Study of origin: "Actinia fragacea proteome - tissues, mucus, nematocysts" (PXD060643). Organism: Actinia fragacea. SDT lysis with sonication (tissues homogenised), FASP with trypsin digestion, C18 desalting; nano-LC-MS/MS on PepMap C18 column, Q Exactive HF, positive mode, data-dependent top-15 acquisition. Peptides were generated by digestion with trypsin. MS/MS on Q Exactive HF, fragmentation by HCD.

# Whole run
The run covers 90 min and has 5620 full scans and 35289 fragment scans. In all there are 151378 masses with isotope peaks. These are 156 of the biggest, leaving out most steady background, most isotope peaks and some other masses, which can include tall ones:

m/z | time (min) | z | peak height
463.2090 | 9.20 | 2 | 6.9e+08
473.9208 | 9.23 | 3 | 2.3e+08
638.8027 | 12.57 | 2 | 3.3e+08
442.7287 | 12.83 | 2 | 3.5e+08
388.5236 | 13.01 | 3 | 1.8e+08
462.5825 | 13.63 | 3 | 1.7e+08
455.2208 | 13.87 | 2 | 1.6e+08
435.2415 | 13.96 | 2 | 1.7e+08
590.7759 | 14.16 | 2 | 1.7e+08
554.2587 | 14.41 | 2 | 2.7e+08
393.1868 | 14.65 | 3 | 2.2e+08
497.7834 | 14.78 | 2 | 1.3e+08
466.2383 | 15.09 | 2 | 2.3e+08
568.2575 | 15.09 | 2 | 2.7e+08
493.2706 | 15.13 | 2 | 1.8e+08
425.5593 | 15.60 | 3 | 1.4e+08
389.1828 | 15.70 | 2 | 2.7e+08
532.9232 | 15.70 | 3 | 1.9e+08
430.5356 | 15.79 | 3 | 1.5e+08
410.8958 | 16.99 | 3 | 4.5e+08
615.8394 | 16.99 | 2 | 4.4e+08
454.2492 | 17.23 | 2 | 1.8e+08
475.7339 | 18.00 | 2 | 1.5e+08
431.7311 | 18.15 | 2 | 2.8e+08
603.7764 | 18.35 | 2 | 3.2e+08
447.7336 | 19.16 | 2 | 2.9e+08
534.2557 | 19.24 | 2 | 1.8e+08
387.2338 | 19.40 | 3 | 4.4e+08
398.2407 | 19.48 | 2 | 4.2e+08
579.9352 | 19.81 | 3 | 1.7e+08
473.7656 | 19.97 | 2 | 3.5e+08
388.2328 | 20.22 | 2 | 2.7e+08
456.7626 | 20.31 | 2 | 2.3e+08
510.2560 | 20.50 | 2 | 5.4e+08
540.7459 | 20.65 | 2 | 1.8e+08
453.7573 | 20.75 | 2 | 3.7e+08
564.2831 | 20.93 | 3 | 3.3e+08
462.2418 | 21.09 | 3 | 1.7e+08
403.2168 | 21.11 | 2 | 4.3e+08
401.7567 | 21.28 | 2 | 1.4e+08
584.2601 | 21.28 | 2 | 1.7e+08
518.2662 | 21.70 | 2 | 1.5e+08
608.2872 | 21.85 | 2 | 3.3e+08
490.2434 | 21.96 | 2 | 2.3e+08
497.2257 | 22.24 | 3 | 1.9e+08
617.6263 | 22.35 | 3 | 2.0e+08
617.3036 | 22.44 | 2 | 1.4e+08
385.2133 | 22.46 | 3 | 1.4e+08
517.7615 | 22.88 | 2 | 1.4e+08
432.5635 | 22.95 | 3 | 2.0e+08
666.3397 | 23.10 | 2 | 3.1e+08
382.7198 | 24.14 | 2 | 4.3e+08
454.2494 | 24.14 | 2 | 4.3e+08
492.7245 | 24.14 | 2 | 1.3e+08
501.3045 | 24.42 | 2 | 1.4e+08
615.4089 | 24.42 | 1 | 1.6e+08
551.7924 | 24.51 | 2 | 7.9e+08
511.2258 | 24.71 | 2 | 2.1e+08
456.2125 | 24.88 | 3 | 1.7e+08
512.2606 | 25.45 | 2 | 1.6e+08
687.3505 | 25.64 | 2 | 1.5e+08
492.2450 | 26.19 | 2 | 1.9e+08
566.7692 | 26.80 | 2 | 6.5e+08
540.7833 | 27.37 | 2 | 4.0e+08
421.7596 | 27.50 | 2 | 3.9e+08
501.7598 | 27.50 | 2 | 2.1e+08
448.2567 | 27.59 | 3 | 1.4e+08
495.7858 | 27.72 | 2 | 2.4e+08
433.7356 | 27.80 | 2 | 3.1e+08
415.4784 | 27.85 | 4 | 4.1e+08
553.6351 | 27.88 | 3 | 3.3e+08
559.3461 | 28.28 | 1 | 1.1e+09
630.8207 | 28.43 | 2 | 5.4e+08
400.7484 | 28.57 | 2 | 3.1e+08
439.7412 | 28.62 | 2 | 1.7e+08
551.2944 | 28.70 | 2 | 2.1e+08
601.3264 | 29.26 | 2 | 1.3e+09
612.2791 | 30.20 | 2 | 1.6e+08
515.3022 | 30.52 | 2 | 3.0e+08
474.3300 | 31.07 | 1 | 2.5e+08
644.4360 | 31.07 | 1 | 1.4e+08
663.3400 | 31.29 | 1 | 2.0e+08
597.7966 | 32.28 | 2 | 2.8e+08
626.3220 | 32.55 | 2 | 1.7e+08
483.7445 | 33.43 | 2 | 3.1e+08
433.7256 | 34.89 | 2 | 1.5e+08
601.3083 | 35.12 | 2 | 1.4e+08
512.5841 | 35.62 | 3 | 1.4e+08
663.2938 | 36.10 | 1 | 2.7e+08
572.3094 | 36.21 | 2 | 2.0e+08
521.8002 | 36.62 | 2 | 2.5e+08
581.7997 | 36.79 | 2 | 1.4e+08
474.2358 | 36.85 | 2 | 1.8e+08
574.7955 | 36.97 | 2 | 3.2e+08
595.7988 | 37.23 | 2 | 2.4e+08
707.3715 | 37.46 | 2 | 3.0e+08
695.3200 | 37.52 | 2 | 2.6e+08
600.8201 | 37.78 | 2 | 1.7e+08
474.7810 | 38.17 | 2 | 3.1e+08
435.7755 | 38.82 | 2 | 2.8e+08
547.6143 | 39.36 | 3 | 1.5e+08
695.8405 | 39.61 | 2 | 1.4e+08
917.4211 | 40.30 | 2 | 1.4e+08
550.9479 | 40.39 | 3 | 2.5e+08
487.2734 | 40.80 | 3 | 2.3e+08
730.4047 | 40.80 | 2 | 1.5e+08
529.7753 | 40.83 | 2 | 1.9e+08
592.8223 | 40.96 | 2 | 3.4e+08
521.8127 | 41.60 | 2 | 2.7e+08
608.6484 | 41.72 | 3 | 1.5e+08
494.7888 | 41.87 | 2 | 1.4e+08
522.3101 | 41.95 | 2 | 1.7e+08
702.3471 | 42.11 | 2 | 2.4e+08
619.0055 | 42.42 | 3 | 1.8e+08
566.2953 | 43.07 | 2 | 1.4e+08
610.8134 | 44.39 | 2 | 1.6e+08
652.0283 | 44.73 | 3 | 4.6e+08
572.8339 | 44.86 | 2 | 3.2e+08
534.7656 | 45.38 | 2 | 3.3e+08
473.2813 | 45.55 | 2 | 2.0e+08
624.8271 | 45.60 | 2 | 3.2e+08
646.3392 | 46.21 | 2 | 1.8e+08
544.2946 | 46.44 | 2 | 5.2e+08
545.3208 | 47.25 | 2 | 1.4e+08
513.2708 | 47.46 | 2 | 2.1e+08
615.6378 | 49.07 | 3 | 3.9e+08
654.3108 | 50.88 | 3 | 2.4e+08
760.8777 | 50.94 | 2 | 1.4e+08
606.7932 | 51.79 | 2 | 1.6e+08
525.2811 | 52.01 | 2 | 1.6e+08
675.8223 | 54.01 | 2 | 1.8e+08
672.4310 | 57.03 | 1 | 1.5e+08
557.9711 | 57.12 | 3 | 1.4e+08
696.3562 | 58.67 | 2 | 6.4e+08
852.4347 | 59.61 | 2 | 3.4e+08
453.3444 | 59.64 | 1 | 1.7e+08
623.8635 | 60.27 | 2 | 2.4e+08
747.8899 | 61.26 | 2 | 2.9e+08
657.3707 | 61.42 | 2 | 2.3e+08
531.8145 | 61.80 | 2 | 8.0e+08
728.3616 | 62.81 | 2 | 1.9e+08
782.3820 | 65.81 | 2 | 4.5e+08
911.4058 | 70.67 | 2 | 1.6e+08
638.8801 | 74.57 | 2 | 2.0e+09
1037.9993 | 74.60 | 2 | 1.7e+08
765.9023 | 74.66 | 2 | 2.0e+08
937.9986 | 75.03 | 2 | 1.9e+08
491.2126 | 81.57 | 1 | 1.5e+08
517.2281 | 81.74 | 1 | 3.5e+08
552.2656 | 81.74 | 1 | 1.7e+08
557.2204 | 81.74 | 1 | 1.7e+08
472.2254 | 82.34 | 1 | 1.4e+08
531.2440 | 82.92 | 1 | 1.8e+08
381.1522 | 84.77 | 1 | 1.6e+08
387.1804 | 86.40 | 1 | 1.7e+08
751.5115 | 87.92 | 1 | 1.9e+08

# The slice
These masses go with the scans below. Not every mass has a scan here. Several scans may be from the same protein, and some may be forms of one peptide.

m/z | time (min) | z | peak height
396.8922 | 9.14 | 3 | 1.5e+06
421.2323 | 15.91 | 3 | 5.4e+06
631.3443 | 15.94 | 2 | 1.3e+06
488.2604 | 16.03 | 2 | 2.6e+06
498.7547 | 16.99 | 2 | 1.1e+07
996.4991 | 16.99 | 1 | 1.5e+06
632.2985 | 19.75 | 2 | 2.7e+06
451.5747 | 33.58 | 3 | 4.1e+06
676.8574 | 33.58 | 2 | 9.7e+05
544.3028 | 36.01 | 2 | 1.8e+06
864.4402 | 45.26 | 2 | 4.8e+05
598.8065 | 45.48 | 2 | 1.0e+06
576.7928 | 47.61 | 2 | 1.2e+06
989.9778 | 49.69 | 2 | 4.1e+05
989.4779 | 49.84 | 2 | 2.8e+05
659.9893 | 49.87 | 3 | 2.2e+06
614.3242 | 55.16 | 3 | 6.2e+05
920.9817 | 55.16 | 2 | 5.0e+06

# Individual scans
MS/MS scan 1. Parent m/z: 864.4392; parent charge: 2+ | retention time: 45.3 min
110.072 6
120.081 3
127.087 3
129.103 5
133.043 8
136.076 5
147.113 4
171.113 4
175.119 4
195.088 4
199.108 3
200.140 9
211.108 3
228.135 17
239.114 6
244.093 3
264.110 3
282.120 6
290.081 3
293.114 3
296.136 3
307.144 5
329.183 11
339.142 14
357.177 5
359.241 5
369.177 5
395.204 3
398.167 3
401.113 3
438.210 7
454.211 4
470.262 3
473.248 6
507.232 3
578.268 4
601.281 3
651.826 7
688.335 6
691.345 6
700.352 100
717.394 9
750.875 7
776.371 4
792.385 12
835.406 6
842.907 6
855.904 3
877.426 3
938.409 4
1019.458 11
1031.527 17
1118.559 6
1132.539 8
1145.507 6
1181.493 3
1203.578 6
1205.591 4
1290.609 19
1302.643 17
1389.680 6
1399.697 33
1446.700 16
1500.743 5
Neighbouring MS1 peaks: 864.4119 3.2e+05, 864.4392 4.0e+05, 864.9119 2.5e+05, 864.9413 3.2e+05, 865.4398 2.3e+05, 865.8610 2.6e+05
Candidate: NITPPSSPVFGGTPGSGR, very high
Peak labels: 120.081 immonium F | 171.113 int TP-CO | 175.119 y1 | 199.108 int TP | 200.140 a2 | 211.108 b2-NH3 | 228.135 b2 | 329.183 b3 | 369.177 int PPSS | 473.248 y5 | 651.826 y14++ | 688.335 y8 | 691.345 y15-H2O++ | 700.352 y15++ | 750.875 y16++ | 835.406 y9 | 1031.527 y11 | 1118.559 y12 | 1205.591 y13 | 1302.643 y14 | 1399.697 y15 | 1500.743 y16

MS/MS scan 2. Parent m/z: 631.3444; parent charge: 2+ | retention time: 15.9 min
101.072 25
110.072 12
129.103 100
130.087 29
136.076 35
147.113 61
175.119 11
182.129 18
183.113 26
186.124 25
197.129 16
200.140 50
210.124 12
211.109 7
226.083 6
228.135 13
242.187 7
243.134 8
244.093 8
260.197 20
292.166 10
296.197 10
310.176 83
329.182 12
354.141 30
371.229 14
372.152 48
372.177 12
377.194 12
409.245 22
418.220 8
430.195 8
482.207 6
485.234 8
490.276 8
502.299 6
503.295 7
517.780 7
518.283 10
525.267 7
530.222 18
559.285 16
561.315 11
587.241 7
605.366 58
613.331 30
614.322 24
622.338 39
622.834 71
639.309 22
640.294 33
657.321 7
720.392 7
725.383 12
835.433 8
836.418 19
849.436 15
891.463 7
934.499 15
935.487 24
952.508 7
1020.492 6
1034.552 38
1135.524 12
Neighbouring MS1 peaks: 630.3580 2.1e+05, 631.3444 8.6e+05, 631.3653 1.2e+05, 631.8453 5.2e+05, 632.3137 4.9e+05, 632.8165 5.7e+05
Candidate: QVGKEDPVVYK, very high
Peak labels: 101.072 a1 | 129.103 y1-H2O | 130.087 y1-NH3 | 136.076 immonium Y | 147.113 y1 | 186.124 int GK | 197.129 int PV | 200.140 a2 | 210.124 b2-H2O | 211.109 b2-NH3 | 228.135 b2 | 292.166 y2-H2O | 296.197 int PVV | 310.176 y2 | 409.245 y3 | 418.220 b8-H2O++ | 430.195 int GKED | 517.780 y9++ | 525.267 b5-NH3 | 605.366 y5 | 622.338 prec-H2O++ | 622.834 prec-NH3++ | 639.309 b6-H2O | 640.294 b6-NH3 | 657.321 b6 | 720.392 y6 | 835.433 b8-H2O | 836.418 b8-NH3 | 849.436 y7 | 934.499 b9-H2O | 935.487 b9-NH3 | 952.508 b9 | 1034.552 y9

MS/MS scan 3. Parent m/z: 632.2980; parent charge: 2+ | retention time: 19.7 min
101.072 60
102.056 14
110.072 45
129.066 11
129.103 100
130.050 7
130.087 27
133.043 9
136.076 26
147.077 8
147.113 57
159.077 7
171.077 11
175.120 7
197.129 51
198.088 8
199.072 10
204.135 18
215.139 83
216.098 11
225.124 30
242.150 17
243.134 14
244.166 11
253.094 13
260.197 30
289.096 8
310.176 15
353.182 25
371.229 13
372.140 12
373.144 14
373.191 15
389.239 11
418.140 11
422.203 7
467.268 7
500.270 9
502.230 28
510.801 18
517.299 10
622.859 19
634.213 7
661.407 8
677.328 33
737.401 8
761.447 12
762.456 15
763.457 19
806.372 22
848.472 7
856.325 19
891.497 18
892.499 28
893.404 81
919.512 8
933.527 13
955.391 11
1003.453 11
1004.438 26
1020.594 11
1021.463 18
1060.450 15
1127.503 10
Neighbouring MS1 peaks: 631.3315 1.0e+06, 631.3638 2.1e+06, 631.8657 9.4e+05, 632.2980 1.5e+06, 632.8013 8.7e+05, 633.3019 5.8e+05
Candidate: ELQSEC[Carbamidomethyl]QELK, very high
Peak labels: 101.072 immonium Q | 102.056 a1 | 129.103 y1-H2O | 130.087 y1-NH3 | 133.043 immonium C(cam) | 147.113 y1 | 198.088 int QS-H2O | 215.139 a2 | 216.098 int QS | 225.124 b2-H2O | 242.150 int LQ | 243.134 b2 | 260.197 y2 | 289.096 int C[Carbamidomethyl]Q | 353.182 b3-H2O | 371.229 y3-H2O | 389.239 y3 | 418.140 int EC[Carbamidomethyl]Q | 500.270 y4-NH3 | 502.230 y8-H2O++ | 517.299 y4 | 677.328 y5 | 806.372 y6 | 893.404 y7 | 1003.453 y8-H2O | 1004.438 y8-NH3 | 1021.463 y8

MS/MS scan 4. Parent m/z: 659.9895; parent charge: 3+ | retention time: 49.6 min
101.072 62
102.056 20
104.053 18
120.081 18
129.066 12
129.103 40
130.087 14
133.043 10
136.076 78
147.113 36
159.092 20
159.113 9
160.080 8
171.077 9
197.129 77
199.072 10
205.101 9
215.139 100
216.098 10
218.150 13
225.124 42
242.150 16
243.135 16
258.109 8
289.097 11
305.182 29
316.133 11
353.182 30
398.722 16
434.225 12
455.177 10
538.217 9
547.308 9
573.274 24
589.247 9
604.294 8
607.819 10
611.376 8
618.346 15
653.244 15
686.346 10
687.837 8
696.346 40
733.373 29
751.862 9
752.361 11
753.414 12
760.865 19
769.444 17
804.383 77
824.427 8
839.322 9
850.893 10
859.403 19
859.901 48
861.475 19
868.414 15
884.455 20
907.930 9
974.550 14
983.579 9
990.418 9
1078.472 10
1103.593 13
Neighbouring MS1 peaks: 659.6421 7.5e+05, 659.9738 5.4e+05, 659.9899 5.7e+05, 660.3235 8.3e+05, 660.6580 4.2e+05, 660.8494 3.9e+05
Against scan 3, the neutral mass is about 714.37 Da heavier. Recurring here: that scan's b2 and y1. Moved by the same mass: scan 3's y2 to 974.550 (y9 here), y3 to 1103.593 (y10 here).
Candidate: ELQSEC[Carbamidomethyl]QELKDALESAK, very high
Peak labels: 101.072 immonium Q | 102.056 a1 | 129.103 y1-H2O | 130.087 y1-NH3 | 133.043 immonium C(cam) | 147.113 y1 | 215.139 a2 | 216.098 int QS | 218.150 y2 | 225.124 b2-H2O | 242.150 int LQ | 243.135 b2 | 258.109 int QE | 289.097 int C[Carbamidomethyl]Q | 305.182 y3 | 353.182 b3-H2O | 434.225 y4 | 547.308 y5 | 607.819 y11-NH3++ | 618.346 y6 | 687.837 y12-NH3++ | 696.346 y12++ | 733.373 y7 | 751.862 y13-H2O++ | 752.361 y13-H2O++ M+1 | 760.865 y13++ | 804.383 y14++ | 859.403 y15-H2O++ | 859.901 y15-NH3++ | 861.475 y8 | 868.414 y15++ | 974.550 y9 | 1103.593 y10

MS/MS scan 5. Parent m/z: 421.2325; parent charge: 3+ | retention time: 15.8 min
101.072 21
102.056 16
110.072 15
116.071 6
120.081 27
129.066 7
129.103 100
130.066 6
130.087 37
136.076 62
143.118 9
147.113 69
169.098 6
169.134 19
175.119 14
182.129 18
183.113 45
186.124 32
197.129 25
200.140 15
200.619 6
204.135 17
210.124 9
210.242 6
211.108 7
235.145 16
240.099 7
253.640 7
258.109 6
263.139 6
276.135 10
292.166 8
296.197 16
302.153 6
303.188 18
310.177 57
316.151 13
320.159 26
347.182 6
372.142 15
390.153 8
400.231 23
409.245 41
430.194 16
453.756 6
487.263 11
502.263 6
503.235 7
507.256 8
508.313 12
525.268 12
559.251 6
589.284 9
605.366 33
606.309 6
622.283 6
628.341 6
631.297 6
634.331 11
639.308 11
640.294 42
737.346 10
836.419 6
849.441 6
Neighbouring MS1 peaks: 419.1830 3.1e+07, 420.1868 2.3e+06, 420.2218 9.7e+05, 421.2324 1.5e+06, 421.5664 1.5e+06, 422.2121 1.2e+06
The same neutral mass as scan 2, at another charge and at about the same time. The peaks in common include that scan's y1, y2, y3, y5 and y7.
Candidate: QVGKEDPVVYK, very high
Peak labels: 101.072 a1 | 102.056 immonium E | 129.103 y1-H2O | 130.087 y1-NH3 | 136.076 immonium Y | 147.113 y1 | 169.134 int PV-CO | 186.124 int GK | 197.129 int PV | 200.140 a2 | 210.124 b2-H2O | 211.108 b2-NH3 | 263.139 b5-NH3++ | 292.166 y2-H2O | 296.197 int PVV | 303.188 y5++ | 310.177 y2 | 320.159 b6-H2O++ | 409.245 y3 | 430.194 int GKED | 508.313 y4 | 525.268 b5-NH3 | 605.366 y5 | 639.308 b6-H2O | 640.294 b6-NH3 | 737.346 b7-NH3 | 836.419 b8-NH3 | 849.441 y7

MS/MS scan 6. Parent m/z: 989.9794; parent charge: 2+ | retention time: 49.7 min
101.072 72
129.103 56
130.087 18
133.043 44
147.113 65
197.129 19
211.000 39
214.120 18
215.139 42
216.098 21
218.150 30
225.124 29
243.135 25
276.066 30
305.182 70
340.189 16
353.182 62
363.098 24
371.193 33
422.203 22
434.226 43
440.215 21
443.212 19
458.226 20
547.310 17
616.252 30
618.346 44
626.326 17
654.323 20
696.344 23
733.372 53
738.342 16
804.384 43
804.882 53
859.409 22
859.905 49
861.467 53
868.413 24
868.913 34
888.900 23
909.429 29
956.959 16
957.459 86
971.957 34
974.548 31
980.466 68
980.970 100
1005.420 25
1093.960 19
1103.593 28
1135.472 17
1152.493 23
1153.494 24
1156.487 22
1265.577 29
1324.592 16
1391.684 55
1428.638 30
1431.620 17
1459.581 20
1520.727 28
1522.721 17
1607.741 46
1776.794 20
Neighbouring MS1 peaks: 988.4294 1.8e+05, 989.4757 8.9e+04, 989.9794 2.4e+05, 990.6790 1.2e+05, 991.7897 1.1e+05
Candidate: ELQSEC[Carbamidomethyl]QELKDALESAK via the M+1 peak, very high
Peak labels: 101.072 immonium Q | 129.103 y1-H2O | 130.087 y1-NH3 | 133.043 immonium C(cam) | 147.113 y1 | 215.139 a2 | 216.098 int QS | 218.150 y2 | 225.124 b2-H2O | 243.135 b2 | 305.182 y3 | 353.182 b3-H2O | 371.193 b3 | 434.226 y4 | 440.215 b4-H2O | 458.226 b4 | 547.310 y5 | 618.346 y6 | 696.344 y12++ | 733.372 y7 | 804.384 y14++ | 804.882 y14++ M+1 | 859.409 y15-H2O++ | 859.905 y15-NH3++ | 861.467 y8 | 868.413 y15++ | 868.913 y15++ M+1 | 974.548 y9 | 980.466 prec-H2O++ | 980.970 prec-NH3++ | 1103.593 y10 | 1391.684 y12 | 1520.727 y13

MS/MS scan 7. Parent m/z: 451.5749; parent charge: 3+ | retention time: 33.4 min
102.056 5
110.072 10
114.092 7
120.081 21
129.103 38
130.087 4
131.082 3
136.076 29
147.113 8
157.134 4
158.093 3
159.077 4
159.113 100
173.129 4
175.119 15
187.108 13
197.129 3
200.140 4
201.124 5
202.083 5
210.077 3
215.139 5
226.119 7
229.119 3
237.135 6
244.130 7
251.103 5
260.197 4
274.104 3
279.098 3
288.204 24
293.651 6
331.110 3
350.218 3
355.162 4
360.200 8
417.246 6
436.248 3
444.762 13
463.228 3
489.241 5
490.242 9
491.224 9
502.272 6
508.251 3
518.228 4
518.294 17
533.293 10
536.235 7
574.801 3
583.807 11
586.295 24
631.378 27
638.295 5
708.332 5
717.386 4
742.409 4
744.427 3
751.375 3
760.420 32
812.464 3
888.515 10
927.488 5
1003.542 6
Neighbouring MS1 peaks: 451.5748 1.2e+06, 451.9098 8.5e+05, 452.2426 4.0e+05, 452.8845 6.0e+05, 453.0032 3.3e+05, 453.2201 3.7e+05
Candidate: SVYDKELTEIR, very high
Peak labels: 102.056 immonium E | 136.076 immonium Y | 158.093 y1-NH3 | 159.113 a2 | 175.119 y1 | 187.108 b2 | 197.129 int LT-H2O | 215.139 int LT | 244.130 int DK | 251.103 int YD-CO | 279.098 int YD | 288.204 y2 | 417.246 y3 | 436.248 y7-NH3++ | 444.762 y7++ | 502.272 y8++ | 518.294 y4 | 536.235 int YDKE | 574.801 y9-H2O++ | 583.807 y9++ | 631.378 y5 | 742.409 y6-H2O | 760.420 y6 | 888.515 y7 | 1003.542 y8

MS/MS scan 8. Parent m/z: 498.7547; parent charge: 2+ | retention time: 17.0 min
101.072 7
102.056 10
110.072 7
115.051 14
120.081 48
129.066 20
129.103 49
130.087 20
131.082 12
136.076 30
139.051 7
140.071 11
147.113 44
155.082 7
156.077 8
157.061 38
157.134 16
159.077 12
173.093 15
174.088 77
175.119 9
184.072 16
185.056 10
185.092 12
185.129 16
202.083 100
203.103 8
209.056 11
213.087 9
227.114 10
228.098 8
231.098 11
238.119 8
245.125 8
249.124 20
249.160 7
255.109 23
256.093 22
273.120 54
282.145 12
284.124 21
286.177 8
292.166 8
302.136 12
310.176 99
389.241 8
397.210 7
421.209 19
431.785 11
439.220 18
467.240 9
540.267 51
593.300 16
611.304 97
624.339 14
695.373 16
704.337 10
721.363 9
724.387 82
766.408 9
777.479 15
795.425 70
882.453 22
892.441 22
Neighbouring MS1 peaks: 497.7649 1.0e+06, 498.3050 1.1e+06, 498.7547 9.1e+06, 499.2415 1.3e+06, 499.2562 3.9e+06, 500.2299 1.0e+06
Candidate: NSALATEYK, very high
Peak labels: 102.056 immonium E | 129.103 y1-H2O | 130.087 y1-NH3 | 131.082 int SA-CO | 136.076 immonium Y | 147.113 y1 | 155.082 int AT-H2O | 157.134 int AL-CO | 159.077 int SA | 173.093 int AT | 174.088 a2 | 184.072 b2-H2O | 185.056 b2-NH3 | 185.129 int AL | 202.083 b2 | 203.103 int TE-CO | 213.087 int TE-H2O | 231.098 int TE | 245.125 a3 | 255.109 b3-H2O | 256.093 b3-NH3 | 273.120 b3 | 284.124 int ATE-H2O | 286.177 int LAT | 292.166 y2-H2O | 302.136 int ATE | 310.176 y2 | 421.209 y3-H2O | 439.220 y3 | 540.267 y4 | 611.304 y5 | 724.387 y6 | 795.425 y7 | 882.453 y8

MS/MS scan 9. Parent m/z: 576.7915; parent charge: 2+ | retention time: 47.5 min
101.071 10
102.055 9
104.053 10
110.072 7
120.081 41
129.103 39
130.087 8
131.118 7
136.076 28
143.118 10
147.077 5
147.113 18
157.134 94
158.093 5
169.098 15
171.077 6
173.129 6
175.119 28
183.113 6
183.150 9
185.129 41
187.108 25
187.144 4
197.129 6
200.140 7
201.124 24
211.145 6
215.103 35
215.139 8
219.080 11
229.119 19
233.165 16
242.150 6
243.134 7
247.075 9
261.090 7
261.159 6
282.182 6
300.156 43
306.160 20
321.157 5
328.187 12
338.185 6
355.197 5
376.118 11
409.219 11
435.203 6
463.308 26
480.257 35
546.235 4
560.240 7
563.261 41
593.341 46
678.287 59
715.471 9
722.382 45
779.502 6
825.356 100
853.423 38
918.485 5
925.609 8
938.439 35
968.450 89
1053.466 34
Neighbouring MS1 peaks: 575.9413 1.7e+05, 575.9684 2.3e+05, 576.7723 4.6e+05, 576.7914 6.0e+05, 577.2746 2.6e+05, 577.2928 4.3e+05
Candidate: ALDMEIAAYR, very high
Peak labels: 102.055 immonium E | 104.053 immonium M | 136.076 immonium Y | 157.134 a2 | 158.093 y1-NH3 | 175.119 y1 | 185.129 b2 | 201.124 int LD-CO | 215.139 int EI-CO | 219.080 int DM-CO | 229.119 int LD | 243.134 int EI | 247.075 int DM | 261.090 int ME | 300.156 b3 | 321.157 y2-NH3 | 338.185 y2 | 376.118 int DME | 409.219 y3 | 480.257 y4 | 560.240 b5 | 593.341 y5 | 722.382 y6 | 853.423 y7 | 968.450 y8

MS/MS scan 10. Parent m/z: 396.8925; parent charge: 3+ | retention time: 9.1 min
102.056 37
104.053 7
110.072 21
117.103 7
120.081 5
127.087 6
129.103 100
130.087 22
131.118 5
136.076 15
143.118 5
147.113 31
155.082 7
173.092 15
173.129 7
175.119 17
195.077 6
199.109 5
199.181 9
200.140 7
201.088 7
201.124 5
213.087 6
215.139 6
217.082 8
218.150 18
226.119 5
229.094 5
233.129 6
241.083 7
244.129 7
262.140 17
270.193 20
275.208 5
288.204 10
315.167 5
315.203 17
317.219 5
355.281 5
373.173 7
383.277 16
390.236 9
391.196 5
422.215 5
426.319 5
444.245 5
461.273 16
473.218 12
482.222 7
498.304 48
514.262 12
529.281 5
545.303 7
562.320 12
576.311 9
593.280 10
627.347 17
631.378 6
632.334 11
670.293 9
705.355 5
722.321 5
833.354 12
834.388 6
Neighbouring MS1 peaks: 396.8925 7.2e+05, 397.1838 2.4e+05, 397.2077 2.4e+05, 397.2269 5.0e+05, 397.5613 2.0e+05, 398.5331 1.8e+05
Candidate: RLLDETAKDK, very high
Peak labels: 102.056 immonium E | 127.087 b2-NH3++ | 129.103 y1-H2O | 130.087 y1-NH3 | 147.113 y1 | 244.129 y2-H2O | 262.140 y2 | 270.193 b2 | 315.167 int AKD | 355.281 a3 | 383.277 b3 | 390.236 y3 | 444.245 y4-NH3 | 461.273 y4 | 498.304 b4 | 562.320 y5 | 627.347 b5

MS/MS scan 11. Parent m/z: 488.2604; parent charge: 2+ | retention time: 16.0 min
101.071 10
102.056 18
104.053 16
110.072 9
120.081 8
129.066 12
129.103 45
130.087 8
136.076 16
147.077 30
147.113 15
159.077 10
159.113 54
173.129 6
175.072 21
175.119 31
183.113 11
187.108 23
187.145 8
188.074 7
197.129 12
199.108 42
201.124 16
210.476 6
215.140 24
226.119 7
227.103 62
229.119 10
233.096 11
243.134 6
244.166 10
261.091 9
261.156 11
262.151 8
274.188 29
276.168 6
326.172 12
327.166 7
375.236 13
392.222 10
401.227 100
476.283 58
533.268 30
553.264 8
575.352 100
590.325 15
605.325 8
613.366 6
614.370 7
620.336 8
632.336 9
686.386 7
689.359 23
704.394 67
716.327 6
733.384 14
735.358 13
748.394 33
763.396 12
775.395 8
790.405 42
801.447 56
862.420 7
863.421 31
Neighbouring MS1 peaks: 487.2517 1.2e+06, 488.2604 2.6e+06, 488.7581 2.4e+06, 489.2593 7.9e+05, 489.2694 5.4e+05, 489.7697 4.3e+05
Candidate: LEQETLSR, high
Peak labels: 101.071 immonium Q | 102.056 immonium E | 175.119 y1 | 215.140 a2 | 243.134 b2 | 262.151 y2 | 375.236 y3 | 476.283 y4 | 605.325 y5 | 733.384 y6 | 862.420 y7

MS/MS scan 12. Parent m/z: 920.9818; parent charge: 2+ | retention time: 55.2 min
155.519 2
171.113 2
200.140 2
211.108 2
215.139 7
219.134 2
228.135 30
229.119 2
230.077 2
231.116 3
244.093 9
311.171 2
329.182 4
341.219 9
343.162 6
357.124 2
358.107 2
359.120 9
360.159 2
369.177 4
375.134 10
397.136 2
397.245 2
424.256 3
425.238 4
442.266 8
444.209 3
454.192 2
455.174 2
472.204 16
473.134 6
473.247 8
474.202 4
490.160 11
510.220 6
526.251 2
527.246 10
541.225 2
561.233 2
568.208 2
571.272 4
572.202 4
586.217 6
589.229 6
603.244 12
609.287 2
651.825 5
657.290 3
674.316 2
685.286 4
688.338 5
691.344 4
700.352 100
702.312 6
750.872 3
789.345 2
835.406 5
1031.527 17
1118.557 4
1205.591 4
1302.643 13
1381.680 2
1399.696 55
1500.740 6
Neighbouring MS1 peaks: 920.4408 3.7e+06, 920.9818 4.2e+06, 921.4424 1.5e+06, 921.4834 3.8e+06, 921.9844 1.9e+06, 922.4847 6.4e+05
Compared with scan 1, this peptide measures about 113.09 Da heavier. The peaks in common include scan 1's y12, y13, y14, y14++, y15, y15++, y16 and y16++. Shifted by that mass: that scan's b2 to 341.219 (b3 here), b3 to 442.266 (b4 here).
Candidate: LNITPPSSPVFGGTPGSGR, very high
Peak labels: 200.140 a2 | 211.108 b2-NH3 | 215.139 int IT | 228.135 b2 | 311.171 int NIT-H2O | 329.182 int NIT | 341.219 b3 | 343.162 int TPGS | 369.177 int PPSS | 424.256 b4-H2O | 425.238 b4-NH3 | 442.266 b4 | 473.247 y5 | 651.825 y14++ | 688.338 y8 | 691.344 y15-H2O++ | 700.352 y15++ | 750.872 y16++ | 835.406 y9 | 1031.527 y11 | 1118.557 y12 | 1205.591 y13 | 1302.643 y14 | 1381.680 y15-H2O | 1399.696 y15 | 1500.740 y16

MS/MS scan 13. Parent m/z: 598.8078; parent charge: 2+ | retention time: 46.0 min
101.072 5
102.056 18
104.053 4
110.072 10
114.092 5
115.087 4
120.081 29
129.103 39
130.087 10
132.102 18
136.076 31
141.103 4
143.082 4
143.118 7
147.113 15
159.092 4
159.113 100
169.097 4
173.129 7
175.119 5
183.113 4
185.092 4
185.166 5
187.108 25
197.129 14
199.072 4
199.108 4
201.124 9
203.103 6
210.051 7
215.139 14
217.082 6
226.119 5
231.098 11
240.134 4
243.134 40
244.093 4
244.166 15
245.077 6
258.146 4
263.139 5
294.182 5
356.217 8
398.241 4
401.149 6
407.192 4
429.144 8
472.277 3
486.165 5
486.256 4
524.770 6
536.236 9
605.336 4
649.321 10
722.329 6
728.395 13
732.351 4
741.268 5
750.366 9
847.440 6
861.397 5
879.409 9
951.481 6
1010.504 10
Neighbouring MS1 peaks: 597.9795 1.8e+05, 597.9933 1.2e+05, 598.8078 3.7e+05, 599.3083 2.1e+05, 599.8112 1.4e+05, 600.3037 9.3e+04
Relative to scan 7, this peptide measures about 156.10 Da lighter. Recurring here: scan 7's b2. Shifted by that mass: that scan's y2 to 132.102 (y1 here), y8 to 847.440 (y7 here).
Candidate: SVYDKELTEI, low
Peak labels: 102.056 immonium E | 114.092 y1-H2O | 132.102 y1 | 136.076 immonium Y | 159.113 a2 | 169.097 b2-H2O | 187.108 b2 | 243.134 y2-H2O | 407.192 int YDK | 472.277 int KELT | 486.256 int DKEL | 536.236 int YDKE | 722.329 b6 | 847.440 y7 | 1010.504 y8

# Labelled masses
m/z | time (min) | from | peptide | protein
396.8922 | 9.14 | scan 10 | RLLDETAKDK | Lamin-A-like isoform X2 (A0A6P8IXY5)
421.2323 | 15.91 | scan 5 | QVGKEDPVVYK | Lamin-A-like isoform X2 (A0A6P8IXY5)
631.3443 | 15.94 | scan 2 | QVGKEDPVVYK | Lamin-A-like isoform X2 (A0A6P8IXY5)
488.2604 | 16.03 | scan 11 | LEQETLSR | Lamin-A-like isoform X2 (A0A6P8IXY5)
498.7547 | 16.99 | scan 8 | NSALATEYK | Lamin-A-like isoform X2 (A0A6P8IXY5)
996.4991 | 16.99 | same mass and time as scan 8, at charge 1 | NSALATEYK | Lamin-A-like isoform X2 (A0A6P8IXY5)
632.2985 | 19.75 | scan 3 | ELQSEC[Carbamidomethyl]QELK | Lamin-A-like isoform X2 (A0A6P8IXY5)
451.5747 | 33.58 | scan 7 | SVYDKELTEIR | Lamin-A-like isoform X2 (A0A6P8IXY5)
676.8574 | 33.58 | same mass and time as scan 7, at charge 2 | SVYDKELTEIR | Lamin-A-like isoform X2 (A0A6P8IXY5)
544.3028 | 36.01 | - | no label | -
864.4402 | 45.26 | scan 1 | NITPPSSPVFGGTPGSGR | Lamin-A-like isoform X2 (A0A6P8IXY5)
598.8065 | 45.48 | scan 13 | SVYDKELTEI (uncertain) | Lamin-A-like isoform X2 (A0A6P8IXY5), if the peptide is right
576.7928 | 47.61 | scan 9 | ALDMEIAAYR | Lamin-A-like isoform X2 (A0A6P8IXY5)
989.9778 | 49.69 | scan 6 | ELQSEC[Carbamidomethyl]QELKDALESAK via the M+1 peak | Lamin-A-like isoform X2 (A0A6P8IXY5)
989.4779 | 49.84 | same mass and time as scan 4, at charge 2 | ELQSEC[Carbamidomethyl]QELKDALESAK | Lamin-A-like isoform X2 (A0A6P8IXY5)
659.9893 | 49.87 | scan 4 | ELQSEC[Carbamidomethyl]QELKDALESAK | Lamin-A-like isoform X2 (A0A6P8IXY5)
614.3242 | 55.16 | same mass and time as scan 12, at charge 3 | LNITPPSSPVFGGTPGSGR | Lamin-A-like isoform X2 (A0A6P8IXY5)
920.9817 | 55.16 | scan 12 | LNITPPSSPVFGGTPGSGR | Lamin-A-like isoform X2 (A0A6P8IXY5)

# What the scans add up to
- Scans 1, 2, 3, 4, 5, 6, 7, 8, 9, 10, 11 and 12: 10 peptides of Lamin-A-like isoform X2 (LOC116306100, A0A6P8IXY5, Actinia tenebrosa). These scans cover residues 95-104, 114-122, 169-185, 188-195, 214-224, 376-385, 395-413 and 472-482 of its 573 residues. Scan 13 may belong here too.